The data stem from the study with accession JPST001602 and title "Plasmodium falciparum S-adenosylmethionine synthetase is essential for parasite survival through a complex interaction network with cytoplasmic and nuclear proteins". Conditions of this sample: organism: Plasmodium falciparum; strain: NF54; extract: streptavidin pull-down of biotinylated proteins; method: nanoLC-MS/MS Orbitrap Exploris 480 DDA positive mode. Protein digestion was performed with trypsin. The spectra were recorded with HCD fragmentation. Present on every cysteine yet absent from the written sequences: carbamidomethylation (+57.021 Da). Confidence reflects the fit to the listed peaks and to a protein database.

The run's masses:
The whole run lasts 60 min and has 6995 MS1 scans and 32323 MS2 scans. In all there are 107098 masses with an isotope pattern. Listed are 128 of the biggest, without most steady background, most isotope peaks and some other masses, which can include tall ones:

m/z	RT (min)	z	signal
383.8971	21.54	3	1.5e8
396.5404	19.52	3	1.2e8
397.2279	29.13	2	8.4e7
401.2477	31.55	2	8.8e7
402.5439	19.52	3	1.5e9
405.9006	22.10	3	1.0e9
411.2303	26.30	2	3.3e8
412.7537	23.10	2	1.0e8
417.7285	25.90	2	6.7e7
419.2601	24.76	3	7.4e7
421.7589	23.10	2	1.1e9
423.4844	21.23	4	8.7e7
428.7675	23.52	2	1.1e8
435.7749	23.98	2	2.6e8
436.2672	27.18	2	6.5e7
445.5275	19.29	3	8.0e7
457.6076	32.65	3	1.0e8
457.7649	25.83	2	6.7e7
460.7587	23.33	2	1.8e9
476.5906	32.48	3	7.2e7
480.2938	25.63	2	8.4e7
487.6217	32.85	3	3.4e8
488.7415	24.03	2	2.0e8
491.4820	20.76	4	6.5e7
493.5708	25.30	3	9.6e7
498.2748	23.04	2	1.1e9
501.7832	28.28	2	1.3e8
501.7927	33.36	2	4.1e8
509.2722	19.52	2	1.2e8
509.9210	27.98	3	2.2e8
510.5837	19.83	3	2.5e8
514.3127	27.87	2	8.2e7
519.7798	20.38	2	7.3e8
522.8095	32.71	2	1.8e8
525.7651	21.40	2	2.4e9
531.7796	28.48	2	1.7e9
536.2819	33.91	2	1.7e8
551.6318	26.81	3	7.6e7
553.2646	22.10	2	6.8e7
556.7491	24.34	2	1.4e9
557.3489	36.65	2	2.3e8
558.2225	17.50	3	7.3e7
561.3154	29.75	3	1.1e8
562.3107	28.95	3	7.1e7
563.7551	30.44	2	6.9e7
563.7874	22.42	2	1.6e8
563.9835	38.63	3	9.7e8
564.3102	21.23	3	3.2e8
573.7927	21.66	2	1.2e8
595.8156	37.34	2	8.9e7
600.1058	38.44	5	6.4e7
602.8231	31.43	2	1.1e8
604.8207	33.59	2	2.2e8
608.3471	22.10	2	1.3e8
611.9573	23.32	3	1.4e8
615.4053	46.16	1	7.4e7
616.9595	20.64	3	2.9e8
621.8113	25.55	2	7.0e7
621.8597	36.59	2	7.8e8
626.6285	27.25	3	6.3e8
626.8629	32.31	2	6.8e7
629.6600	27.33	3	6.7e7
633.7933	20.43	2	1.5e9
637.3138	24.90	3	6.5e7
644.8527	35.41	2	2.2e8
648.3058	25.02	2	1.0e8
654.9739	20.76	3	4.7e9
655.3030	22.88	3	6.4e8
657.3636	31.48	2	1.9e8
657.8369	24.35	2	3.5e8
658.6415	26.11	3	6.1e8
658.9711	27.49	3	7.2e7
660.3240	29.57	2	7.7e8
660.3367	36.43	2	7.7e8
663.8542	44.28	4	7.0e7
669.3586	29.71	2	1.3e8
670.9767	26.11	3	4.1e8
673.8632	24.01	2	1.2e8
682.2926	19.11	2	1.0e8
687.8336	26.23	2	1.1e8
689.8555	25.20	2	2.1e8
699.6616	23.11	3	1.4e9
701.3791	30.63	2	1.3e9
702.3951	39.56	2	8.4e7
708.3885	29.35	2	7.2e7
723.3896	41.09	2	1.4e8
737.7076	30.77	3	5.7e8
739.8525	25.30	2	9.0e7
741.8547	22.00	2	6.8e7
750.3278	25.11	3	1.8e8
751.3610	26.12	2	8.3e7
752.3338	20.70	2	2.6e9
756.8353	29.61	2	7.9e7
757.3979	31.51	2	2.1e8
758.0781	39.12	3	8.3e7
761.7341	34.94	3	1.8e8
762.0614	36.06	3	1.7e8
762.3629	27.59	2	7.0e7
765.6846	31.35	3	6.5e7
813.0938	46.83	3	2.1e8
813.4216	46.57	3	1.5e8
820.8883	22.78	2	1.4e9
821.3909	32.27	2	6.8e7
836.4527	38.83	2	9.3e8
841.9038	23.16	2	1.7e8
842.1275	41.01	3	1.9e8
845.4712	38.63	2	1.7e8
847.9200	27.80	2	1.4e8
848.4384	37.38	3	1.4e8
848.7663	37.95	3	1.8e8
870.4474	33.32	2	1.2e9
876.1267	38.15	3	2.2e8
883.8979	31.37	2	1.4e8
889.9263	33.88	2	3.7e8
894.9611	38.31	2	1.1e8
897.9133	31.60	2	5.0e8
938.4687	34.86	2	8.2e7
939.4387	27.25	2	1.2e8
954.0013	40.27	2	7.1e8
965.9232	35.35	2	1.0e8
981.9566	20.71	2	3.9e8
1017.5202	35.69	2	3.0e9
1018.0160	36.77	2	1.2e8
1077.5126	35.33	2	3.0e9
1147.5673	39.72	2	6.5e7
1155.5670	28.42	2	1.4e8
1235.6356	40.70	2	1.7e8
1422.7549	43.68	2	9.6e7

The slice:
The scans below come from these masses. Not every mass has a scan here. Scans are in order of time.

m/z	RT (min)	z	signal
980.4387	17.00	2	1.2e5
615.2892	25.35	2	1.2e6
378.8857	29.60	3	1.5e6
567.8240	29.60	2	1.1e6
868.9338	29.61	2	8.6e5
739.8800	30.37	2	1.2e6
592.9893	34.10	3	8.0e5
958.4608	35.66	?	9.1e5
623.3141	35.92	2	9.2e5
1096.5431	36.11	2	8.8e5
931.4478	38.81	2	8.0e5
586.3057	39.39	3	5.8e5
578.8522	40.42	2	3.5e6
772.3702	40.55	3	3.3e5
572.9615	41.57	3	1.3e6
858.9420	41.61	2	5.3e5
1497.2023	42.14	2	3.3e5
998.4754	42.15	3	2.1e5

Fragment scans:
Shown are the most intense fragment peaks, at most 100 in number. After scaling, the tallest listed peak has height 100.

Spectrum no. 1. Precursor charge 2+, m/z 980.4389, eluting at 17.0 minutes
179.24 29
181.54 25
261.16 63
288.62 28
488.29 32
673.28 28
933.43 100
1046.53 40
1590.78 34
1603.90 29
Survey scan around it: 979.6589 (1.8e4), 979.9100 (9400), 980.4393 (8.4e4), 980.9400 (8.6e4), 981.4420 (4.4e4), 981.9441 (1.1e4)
ID: IDNNNDNNISNDENINK
How sure: 0.60
Competing matches: other, probability 0.40
Peak identities: 261.16 -> y2 | 488.29 -> y4 | 933.43 -> y8

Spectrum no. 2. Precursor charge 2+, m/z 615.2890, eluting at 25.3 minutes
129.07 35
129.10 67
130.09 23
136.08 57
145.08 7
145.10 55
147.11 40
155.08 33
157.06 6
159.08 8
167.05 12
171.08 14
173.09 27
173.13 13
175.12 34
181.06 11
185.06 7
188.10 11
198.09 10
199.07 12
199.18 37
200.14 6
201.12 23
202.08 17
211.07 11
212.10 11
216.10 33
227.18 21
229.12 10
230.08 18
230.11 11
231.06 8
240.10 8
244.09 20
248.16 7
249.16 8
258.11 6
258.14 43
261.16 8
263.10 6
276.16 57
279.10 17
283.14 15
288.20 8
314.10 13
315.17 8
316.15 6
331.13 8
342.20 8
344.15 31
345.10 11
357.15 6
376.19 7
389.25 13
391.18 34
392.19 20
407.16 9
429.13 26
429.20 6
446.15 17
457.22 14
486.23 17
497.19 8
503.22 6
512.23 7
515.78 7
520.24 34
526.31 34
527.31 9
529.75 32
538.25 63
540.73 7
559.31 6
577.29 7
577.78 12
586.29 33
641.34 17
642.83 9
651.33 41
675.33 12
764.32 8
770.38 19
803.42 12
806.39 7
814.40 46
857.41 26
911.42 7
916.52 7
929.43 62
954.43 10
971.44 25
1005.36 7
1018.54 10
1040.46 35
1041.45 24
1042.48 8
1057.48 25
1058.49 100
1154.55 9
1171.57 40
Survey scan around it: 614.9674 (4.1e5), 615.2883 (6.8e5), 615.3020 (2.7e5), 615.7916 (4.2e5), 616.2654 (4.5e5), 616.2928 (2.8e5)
ID: ATQDYLFDEK
How sure: 0.99
Competing matches: none close
Peak identities: 129.10 -> y1-H2O | 130.09 -> y1-NH3 | 136.08 -> imm. Y | 145.10 -> a2 | 147.11 -> y1 | 155.08 -> b2-H2O | 173.09 -> b2 | 258.14 -> y2-H2O | 276.16 -> y2 | 283.14 -> b3-H2O | 376.19 -> LFD internal | 391.18 -> y3 | 407.16 -> QDY internal | 520.24 -> y4-H2O | 538.25 -> y4 | 651.33 -> y5 | 814.40 -> y6 | 911.42 -> y7-H2O | 929.43 -> y7 | 954.43 -> b8 | 1040.46 -> y8-NH3 | 1057.48 -> y8
Apparently also in the isolation window: TNDDLLLSNSEDHTIR [z=3] - 175.12 -> y1 | 216.10 -> b2 | 288.20 -> y2 | 331.13 -> b3 | 389.25 -> y3 | 446.15 -> b4 | 641.34 -> y5 | 770.38 -> y6 | 857.41 -> y7 | 1058.49 -> y9 | 1171.57 -> y10

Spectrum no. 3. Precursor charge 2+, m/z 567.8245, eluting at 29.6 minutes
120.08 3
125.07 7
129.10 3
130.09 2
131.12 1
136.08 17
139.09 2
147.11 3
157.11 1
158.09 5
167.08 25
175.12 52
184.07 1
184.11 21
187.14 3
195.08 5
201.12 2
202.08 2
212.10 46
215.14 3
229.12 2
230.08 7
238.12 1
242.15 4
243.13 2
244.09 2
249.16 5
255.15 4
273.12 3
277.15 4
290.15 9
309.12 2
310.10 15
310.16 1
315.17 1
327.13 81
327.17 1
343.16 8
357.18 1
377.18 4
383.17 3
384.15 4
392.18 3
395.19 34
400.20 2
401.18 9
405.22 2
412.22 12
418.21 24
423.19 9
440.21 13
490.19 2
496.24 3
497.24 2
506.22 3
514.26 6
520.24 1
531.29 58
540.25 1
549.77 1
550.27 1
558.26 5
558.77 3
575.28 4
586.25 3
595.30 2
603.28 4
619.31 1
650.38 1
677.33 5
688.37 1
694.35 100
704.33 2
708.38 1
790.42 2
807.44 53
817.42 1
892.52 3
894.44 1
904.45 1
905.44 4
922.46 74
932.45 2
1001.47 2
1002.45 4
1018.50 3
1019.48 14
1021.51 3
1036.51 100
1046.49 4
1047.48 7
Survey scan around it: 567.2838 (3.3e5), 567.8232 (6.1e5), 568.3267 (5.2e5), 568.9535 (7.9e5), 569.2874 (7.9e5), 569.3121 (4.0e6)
ID: IEELKDFLK
How sure: 0.85
Competing matches: other, probability 0.15
Peak identities: 120.08 -> imm. F | 129.10 -> y1-H2O | 130.09 -> y1-NH3 | 147.11 -> y1 | 215.14 -> a2 | 243.13 -> b2 | 650.38 -> y5 | 892.52 -> y7

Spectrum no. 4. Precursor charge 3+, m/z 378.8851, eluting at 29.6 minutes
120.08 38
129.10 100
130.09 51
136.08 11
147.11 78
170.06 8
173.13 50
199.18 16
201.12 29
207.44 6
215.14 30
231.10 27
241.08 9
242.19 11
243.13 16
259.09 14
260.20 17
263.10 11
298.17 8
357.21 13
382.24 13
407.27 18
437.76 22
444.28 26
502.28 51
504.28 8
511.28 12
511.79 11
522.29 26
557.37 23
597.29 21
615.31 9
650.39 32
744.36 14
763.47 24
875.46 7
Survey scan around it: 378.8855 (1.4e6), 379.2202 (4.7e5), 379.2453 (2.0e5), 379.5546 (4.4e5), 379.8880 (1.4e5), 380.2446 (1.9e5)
Same neutral mass as scan 3, at another charge and at about the same time. Recurring here: scan 3's b2, y1 and y5.
ID: IEELKDFLK
How sure: 0.99
Competing matches: none close
Peak identities: 120.08 -> imm. F | 129.10 -> y1-H2O | 130.09 -> y1-NH3 | 147.11 -> y1 | 215.14 -> a2 | 231.10 -> EE-CO internal | 241.08 -> EE-H2O internal | 242.19 -> y2-H2O | 243.13 -> b2 | 259.09 -> EE internal | 260.20 -> y2 | 263.10 -> DF internal | 298.17 -> b5-H2O^2 | 357.21 -> LKD internal | 382.24 -> y6^2 | 407.27 -> y3 | 437.76 -> y7-H2O^2 | 502.28 -> y8-H2O^2 | 504.28 -> y4-H2O | 511.28 -> y8^2 | 522.29 -> y4 | 650.39 -> y5 | 763.47 -> y6 | 875.46 -> b7

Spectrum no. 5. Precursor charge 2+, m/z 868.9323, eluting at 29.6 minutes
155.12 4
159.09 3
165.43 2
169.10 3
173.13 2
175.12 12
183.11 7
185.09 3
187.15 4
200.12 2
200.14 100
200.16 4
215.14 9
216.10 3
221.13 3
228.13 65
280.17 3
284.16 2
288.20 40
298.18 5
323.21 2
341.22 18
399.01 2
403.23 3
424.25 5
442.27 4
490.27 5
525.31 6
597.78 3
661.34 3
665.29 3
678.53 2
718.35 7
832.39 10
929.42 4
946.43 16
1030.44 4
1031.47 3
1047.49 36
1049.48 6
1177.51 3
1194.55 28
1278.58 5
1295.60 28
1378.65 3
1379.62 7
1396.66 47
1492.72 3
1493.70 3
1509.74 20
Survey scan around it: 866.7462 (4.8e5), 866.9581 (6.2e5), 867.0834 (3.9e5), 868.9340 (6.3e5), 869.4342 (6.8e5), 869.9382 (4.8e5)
ID: NIITTFTNNNNSDIR
How sure: 0.99
Competing matches: none close
Peak identities: 175.12 -> y1 | 187.15 -> IT-CO internal | 200.14 -> a2 | 215.14 -> IT internal | 216.10 -> TN internal | 228.13 -> b2 | 288.20 -> y2 | 323.21 -> b3-H2O | 341.22 -> b3 | 403.23 -> y3 | 424.25 -> b4-H2O | 442.27 -> b4 | 490.27 -> y4 | 525.31 -> b5-H2O | 597.78 -> y10^2 | 718.35 -> y6 | 832.39 -> y7 | 929.42 -> y8-NH3 | 946.43 -> y8 | 1047.49 -> y9 | 1194.55 -> y10 | 1278.58 -> y11-NH3 | 1295.60 -> y11 | 1378.65 -> y12-H2O | 1379.62 -> y12-NH3 | 1396.66 -> y12 | 1492.72 -> y13-NH3 | 1509.74 -> y13

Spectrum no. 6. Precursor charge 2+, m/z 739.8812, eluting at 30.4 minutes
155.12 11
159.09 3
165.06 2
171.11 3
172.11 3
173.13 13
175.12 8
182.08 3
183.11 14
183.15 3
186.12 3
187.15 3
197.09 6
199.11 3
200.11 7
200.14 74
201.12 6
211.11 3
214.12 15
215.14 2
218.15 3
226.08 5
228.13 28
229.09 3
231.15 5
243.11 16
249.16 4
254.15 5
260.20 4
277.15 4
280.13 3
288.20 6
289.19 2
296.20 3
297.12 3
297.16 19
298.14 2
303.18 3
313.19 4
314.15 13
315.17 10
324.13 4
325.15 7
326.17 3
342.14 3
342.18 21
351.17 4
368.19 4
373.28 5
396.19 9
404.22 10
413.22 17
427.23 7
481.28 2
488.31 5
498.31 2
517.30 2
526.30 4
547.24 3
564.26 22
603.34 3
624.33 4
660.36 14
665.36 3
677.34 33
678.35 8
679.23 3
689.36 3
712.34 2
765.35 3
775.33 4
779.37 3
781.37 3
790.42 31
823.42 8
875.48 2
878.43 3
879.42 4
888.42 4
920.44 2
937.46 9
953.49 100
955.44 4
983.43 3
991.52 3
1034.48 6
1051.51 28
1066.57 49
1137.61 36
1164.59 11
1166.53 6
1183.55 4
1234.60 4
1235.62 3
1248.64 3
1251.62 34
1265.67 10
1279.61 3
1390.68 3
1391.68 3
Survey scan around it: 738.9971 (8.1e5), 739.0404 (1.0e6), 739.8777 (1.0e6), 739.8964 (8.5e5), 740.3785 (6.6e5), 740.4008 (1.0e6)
ID: NISINNYGDDLIK
How sure: 0.99
Competing matches: none close
Peak identities: 200.14 -> a2 | 211.11 -> b2-NH3 | 228.13 -> b2 | 260.20 -> y2 | 297.16 -> b3-H2O | 298.14 -> b3-NH3 | 315.17 -> b3 | 342.18 -> INN internal | 373.28 -> y3 | 488.31 -> y4 | 603.34 -> y5 | 660.36 -> y6 | 823.42 -> y7 | 920.44 -> y8-NH3 | 937.46 -> y8 | 1034.48 -> y9-NH3 | 1051.51 -> y9 | 1164.59 -> y10 | 1234.60 -> y11-NH3 | 1251.62 -> y11

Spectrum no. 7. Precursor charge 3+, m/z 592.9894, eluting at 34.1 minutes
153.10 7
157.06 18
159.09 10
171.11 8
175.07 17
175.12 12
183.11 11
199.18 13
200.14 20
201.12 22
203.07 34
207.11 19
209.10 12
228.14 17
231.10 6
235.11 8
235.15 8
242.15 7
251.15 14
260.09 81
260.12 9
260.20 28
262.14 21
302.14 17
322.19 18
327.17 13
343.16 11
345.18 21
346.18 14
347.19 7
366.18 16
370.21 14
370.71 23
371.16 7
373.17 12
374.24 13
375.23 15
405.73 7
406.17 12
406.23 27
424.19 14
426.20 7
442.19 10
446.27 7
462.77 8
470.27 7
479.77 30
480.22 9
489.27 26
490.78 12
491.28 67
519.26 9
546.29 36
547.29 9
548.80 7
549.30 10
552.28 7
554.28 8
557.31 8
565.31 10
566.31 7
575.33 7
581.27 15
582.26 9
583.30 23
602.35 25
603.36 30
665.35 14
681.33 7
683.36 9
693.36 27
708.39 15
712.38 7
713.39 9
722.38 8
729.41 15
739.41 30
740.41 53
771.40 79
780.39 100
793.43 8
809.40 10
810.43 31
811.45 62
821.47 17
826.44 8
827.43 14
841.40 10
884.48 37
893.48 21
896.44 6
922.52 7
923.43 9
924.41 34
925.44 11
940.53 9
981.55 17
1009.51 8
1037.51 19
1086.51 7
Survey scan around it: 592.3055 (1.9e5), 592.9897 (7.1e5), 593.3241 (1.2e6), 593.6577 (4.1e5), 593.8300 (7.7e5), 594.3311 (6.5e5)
ID: KNNISVDIISFGNIDK
How sure: 0.99
Competing matches: none close
Peak identities: 262.14 -> y2 | 302.14 -> SVD internal | 347.19 -> y6^2 | 406.17 -> SFGN internal | 470.27 -> b4 | 489.27 -> y4 | 546.29 -> y5 | 557.31 -> b5 | 693.36 -> y6 | 771.40 -> b7 | 780.39 -> y7 | 884.48 -> b8 | 893.48 -> y8
Apparently also in the isolation window: DLHLSDVFLK [z=2] - 260.20 -> y2 | 366.18 -> b3 | 681.33 -> b6 | 708.39 -> y6 | 821.47 -> y7

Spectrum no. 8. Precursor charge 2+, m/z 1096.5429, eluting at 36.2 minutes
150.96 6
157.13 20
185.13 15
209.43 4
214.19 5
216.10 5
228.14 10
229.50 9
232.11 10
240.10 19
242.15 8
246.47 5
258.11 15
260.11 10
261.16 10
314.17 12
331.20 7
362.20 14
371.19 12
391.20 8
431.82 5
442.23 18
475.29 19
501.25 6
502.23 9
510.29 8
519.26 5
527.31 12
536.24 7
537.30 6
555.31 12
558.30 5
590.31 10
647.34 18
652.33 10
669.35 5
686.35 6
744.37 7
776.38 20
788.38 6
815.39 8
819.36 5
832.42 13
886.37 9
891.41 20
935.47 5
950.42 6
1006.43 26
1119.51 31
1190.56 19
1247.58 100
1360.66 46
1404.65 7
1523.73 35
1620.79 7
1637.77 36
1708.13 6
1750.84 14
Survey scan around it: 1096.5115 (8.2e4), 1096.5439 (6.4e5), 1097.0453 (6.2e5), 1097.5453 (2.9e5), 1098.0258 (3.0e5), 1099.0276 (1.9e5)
ID: ALEQLNYLGALDDEGDLTNK
How sure: 0.99
Competing matches: none close
Peak identities: 157.13 -> a2 | 185.13 -> b2 | 216.10 -> TN internal | 228.14 -> LN internal | 240.10 -> EQ-H2O internal | 242.15 -> QL internal | 258.11 -> EQ internal | 261.16 -> y2 | 314.17 -> b3 | 362.20 -> y3 | 371.19 -> LEQ internal | 391.20 -> LNY internal | 442.23 -> b4 | 475.29 -> y4 | 537.30 -> b5-H2O | 555.31 -> b5 | 590.31 -> y5 | 647.34 -> y6 | 652.33 -> b6-NH3 | 669.35 -> b6 | 776.38 -> y7 | 815.39 -> b7-NH3 | 832.42 -> b7 | 891.41 -> y8 | 1006.43 -> y9 | 1119.51 -> y10 | 1190.56 -> y11 | 1247.58 -> y12 | 1360.66 -> y13 | 1523.73 -> y14 | 1637.77 -> y15 | 1750.84 -> y16

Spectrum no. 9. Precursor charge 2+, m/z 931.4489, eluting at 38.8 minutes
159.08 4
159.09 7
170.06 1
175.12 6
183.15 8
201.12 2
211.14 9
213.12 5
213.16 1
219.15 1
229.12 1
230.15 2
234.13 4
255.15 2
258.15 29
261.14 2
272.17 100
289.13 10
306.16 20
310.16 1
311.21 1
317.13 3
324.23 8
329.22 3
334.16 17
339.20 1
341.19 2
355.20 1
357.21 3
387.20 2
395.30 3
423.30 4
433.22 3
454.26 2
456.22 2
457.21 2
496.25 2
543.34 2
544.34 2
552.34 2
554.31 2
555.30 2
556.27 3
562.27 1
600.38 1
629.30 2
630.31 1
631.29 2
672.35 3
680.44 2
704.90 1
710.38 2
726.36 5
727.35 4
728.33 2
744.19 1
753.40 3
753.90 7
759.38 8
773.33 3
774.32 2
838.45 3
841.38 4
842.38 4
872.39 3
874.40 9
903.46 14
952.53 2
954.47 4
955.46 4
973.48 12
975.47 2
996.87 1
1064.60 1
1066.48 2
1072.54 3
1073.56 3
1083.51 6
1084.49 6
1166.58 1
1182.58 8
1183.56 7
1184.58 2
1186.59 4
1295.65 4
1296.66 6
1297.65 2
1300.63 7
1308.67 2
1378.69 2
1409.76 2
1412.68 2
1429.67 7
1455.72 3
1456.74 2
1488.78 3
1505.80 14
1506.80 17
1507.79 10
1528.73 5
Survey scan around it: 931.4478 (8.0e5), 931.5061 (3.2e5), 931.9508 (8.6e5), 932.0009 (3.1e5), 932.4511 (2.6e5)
ID: WFVENNVVDSWVDPR
How sure: 0.99
Competing matches: none close
Peak identities: 159.09 -> imm. W | 175.12 -> y1 | 201.12 -> VE-CO internal | 229.12 -> VE internal | 255.15 -> y2-NH3 | 272.17 -> y2 | 306.16 -> a2 | 334.16 -> b2 | 387.20 -> y3 | 433.22 -> b3 | 562.27 -> b4 | 672.35 -> y5 | 759.38 -> y6 | 773.33 -> b6-NH3 | 872.39 -> b7-NH3 | 874.40 -> y7 | 955.46 -> y8-H2O | 973.48 -> y8 | 1072.54 -> y9 | 1186.59 -> y10 | 1300.63 -> y11 | 1429.67 -> y12 | 1528.73 -> y13

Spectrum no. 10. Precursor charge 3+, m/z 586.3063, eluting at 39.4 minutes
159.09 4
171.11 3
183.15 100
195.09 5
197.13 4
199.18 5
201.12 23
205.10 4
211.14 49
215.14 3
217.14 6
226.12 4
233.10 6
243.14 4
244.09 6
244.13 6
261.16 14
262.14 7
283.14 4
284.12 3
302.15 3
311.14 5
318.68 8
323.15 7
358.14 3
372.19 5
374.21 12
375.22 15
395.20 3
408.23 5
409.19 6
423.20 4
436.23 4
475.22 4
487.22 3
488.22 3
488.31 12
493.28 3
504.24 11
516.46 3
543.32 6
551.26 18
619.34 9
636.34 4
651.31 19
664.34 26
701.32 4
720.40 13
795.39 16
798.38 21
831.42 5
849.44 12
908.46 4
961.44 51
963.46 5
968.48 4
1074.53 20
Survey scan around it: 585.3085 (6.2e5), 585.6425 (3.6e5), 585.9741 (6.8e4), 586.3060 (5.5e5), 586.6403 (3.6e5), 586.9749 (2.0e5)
ID: DIGHQIMLETMILDK
How sure: 0.99
Competing matches: none close
Peak identities: 201.12 -> a2 | 244.13 -> y2-H2O | 262.14 -> y2 | 323.15 -> GHQ internal | 375.22 -> y3 | 395.20 -> a4 | 423.20 -> b4 | 436.23 -> IGHQ internal | 475.22 -> MLET internal | 488.31 -> y4 | 551.26 -> b5 | 619.34 -> y5 | 664.34 -> b6 | 720.40 -> y6 | 795.39 -> b7 | 831.42 -> y7-H2O | 849.44 -> y7 | 908.46 -> b8

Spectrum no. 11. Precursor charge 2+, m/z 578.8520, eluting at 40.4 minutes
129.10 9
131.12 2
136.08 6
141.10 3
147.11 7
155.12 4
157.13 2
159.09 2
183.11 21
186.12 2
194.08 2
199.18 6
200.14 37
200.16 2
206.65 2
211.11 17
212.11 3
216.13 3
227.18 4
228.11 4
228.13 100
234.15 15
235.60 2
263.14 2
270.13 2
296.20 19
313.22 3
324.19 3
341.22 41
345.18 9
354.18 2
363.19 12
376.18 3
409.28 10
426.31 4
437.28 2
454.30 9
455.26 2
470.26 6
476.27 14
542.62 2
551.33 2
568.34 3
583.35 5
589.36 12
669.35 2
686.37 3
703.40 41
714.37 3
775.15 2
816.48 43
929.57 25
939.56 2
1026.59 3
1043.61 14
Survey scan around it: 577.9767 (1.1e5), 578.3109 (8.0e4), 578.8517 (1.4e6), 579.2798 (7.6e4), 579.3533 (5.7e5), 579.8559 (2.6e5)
ID: LNIINLLESK
How sure: 0.99
Competing matches: none close
Peak identities: 129.10 -> y1-H2O | 147.11 -> y1 | 199.18 -> II-CO internal | 200.14 -> a2 | 211.11 -> b2-NH3 | 216.13 -> y2-H2O | 227.18 -> II internal | 228.13 -> b2 | 234.15 -> y2 | 313.22 -> a3 | 324.19 -> b3-NH3 | 341.22 -> b3 | 345.18 -> y3-H2O | 363.19 -> y3 | 426.31 -> a4 | 437.28 -> b4-NH3 | 454.30 -> b4 | 455.26 -> NIIN internal | 470.26 -> NLLE internal | 476.27 -> y4 | 568.34 -> b5 | 589.36 -> y5 | 686.37 -> y6-NH3 | 703.40 -> y6 | 816.48 -> y7 | 929.57 -> y8 | 1026.59 -> y9-NH3 | 1043.61 -> y9

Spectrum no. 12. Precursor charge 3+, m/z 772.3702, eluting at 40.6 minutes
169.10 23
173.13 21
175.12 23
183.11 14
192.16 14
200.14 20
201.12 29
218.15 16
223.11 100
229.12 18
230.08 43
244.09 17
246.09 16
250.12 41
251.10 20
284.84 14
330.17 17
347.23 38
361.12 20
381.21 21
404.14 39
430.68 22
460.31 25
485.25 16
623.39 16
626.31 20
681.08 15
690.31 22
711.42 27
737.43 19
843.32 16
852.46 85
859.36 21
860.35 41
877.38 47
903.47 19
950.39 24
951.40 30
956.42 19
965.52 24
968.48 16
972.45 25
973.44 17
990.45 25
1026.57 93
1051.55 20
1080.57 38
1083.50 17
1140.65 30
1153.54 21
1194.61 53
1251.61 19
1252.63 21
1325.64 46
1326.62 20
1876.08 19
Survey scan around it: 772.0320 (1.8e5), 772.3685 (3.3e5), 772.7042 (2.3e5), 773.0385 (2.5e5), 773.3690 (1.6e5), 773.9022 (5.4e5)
ID: QKEDDNFLMNDIDNYLSIK
How sure: 0.99
Competing matches: none close
Peak identities: 347.23 -> y3 | 361.12 -> MND internal | 430.68 -> b7-NH3^2 | 460.31 -> y4 | 623.39 -> y5 | 737.43 -> y6 | 852.46 -> y7 | 859.36 -> b7-H2O | 860.35 -> b7-NH3 | 877.38 -> b7 | 965.52 -> y8 | 972.45 -> b8-H2O | 973.44 -> b8-NH3 | 990.45 -> b8 | 1080.57 -> y9 | 1194.61 -> y10 | 1325.64 -> y11
Apparently also in the isolation window: SSNDISLDLLFYR [z=2] - 175.12 -> y1 | 404.14 -> b4 | 485.25 -> y3 | 711.42 -> y5 | 1026.57 -> y8

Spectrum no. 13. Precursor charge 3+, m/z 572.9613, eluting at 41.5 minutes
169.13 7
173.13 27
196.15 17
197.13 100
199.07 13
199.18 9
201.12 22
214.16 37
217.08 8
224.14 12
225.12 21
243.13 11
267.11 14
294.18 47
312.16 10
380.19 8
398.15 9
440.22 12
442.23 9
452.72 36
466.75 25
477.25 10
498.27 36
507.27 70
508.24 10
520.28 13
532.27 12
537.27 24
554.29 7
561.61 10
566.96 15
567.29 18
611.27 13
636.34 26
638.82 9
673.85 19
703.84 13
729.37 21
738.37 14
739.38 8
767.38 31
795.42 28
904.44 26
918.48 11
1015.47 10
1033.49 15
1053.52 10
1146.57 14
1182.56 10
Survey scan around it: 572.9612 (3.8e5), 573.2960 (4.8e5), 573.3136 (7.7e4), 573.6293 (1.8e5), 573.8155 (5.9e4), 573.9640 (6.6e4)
ID: QLESILEHMVNEFK
How sure: 0.99
Competing matches: none close
Peak identities: 173.13 -> SI-CO internal | 199.07 -> ES-H2O internal | 201.12 -> SI internal | 214.16 -> a2 | 217.08 -> ES internal | 224.14 -> b2-H2O | 225.12 -> b2-NH3 | 243.13 -> LE internal | 267.11 -> EH internal | 294.18 -> y2 | 380.19 -> LEH internal | 398.15 -> EHM internal | 440.22 -> b4-H2O | 452.72 -> y7^2 | 466.75 -> b8-H2O^2 | 508.24 -> y8-H2O^2 | 532.27 -> b9-H2O^2 | 537.27 -> y4 | 566.96 -> parent-H2O^3 | 567.29 -> parent-NH3^3 | 636.34 -> y5 | 638.82 -> b11-H2O^2 | 673.85 -> y11^2 | 703.84 -> b12-NH3^2 | 729.37 -> y12-H2O^2 | 738.37 -> y12^2 | 767.38 -> y6 | 904.44 -> y7 | 1015.47 -> y8-H2O | 1033.49 -> y8 | 1146.57 -> y9

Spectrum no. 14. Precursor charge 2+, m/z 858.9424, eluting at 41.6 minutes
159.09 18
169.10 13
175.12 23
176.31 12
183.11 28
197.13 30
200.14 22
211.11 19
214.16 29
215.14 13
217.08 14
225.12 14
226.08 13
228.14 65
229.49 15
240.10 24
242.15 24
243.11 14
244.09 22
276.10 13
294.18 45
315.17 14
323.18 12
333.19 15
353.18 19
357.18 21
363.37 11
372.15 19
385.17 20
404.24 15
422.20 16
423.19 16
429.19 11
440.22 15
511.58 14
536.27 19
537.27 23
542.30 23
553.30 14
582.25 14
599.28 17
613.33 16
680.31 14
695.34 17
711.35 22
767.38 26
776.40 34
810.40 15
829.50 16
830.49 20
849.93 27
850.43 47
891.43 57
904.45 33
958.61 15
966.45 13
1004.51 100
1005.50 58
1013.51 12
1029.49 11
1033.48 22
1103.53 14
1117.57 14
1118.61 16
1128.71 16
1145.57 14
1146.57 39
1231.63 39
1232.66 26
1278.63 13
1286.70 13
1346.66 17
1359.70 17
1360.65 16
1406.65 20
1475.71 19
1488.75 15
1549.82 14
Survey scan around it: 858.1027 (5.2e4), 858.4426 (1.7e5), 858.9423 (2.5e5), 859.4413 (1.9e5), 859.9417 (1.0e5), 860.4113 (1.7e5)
The same neutral mass as scan 13, in a different charge state and at about the same time. Recurring here: scan 13's y2, y4, y6, y7, y8 and y9.
ID: QLESILEHMVNEFK
How sure: 0.90
Competing matches: none close
Peak identities: 214.16 -> a2 | 225.12 -> b2-NH3 | 242.15 -> b2 | 294.18 -> y2 | 353.18 -> b3-H2O | 440.22 -> b4-H2O | 537.27 -> y4 | 553.30 -> b5-H2O | 767.38 -> y6 | 849.93 -> parent-H2O^2 | 850.43 -> parent-NH3^2 | 904.45 -> y7 | 1033.48 -> y8 | 1146.57 -> y9
Apparently also in the isolation window: LNEQNILDYATFFK [z=2] - 228.14 -> b2 | 357.18 -> b3 | 542.30 -> y4 | 599.28 -> b5 | 613.33 -> y5 | 776.40 -> y6 | 891.43 -> y7 | 1004.51 -> y8 | 1359.70 -> y11

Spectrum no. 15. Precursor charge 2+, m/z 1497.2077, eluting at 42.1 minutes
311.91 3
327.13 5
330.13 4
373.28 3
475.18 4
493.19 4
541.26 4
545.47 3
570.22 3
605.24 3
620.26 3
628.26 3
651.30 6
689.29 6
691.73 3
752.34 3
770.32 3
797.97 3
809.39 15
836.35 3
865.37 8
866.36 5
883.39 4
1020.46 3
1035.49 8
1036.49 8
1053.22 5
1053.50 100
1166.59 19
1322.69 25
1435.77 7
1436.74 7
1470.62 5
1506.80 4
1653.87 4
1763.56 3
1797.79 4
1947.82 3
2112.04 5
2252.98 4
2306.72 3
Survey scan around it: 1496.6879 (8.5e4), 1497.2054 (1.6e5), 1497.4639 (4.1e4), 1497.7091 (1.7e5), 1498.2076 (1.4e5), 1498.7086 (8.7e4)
ID: EAEYYNINDNNFAIGVIPFGTGNDFAK
How sure: 0.90
Competing matches: none close
Peak identities: 330.13 -> b3 | 475.18 -> b4-H2O | 493.19 -> b4 | 570.22 -> EYYN internal | 651.30 -> y6 | 809.39 -> y8 | 865.37 -> b7-H2O | 866.36 -> b7-NH3 | 883.39 -> b7 | 1035.49 -> y10-H2O | 1036.49 -> y10-NH3 | 1053.50 -> y10 | 1166.59 -> y11 | 1322.69 -> y13 | 1435.77 -> y14 | 1506.80 -> y15 | 1653.87 -> y16

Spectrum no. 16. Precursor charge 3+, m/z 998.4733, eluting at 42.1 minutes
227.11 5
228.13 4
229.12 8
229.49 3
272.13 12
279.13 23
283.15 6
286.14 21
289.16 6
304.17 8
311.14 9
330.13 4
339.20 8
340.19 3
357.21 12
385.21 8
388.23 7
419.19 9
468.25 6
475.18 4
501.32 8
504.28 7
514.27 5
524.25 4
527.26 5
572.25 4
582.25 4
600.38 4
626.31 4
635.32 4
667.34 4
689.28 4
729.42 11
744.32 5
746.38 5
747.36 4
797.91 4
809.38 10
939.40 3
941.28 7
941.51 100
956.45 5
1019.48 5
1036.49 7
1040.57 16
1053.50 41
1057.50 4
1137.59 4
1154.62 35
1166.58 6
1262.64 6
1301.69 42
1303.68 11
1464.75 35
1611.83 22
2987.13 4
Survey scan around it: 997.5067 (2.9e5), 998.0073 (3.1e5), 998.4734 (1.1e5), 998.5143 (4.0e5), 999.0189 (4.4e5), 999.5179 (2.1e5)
Same neutral mass as scan 15, in a different charge state and at about the same time. Recurring here: scan 15's b3, y8, y10 and y11.
ID: EAEYYNINDNNFAIGVIPFGTGNDFAK
How sure: 0.60
Competing matches: other, probability 0.40
Peak identities: 330.13 -> b3 | 475.18 -> b4-H2O | 527.26 -> y10^2 | 809.38 -> y8 | 956.45 -> y9 | 1036.49 -> y10-NH3 | 1053.50 -> y10 | 1166.58 -> y11

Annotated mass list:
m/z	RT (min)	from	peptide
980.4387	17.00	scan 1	IDNNNDNNISNDENINK (uncertain)
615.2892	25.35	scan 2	ATQDYLFDEK
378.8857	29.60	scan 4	IEELKDFLK
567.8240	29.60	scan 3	IEELKDFLK
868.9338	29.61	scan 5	NIITTFTNNNNSDIR
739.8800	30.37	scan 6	NISINNYGDDLIK
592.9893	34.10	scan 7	KNNISVDIISFGNIDK
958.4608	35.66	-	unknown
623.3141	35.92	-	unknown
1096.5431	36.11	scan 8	ALEQLNYLGALDDEGDLTNK
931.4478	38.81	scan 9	WFVENNVVDSWVDPR
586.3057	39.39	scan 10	DIGHQIMLETMILDK
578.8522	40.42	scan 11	LNIINLLESK
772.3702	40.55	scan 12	QKEDDNFLMNDIDNYLSIK
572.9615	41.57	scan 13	QLESILEHMVNEFK
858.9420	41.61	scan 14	QLESILEHMVNEFK
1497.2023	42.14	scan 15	EAEYYNINDNNFAIGVIPFGTGNDFAK
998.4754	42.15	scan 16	EAEYYNINDNNFAIGVIPFGTGNDFAK (uncertain)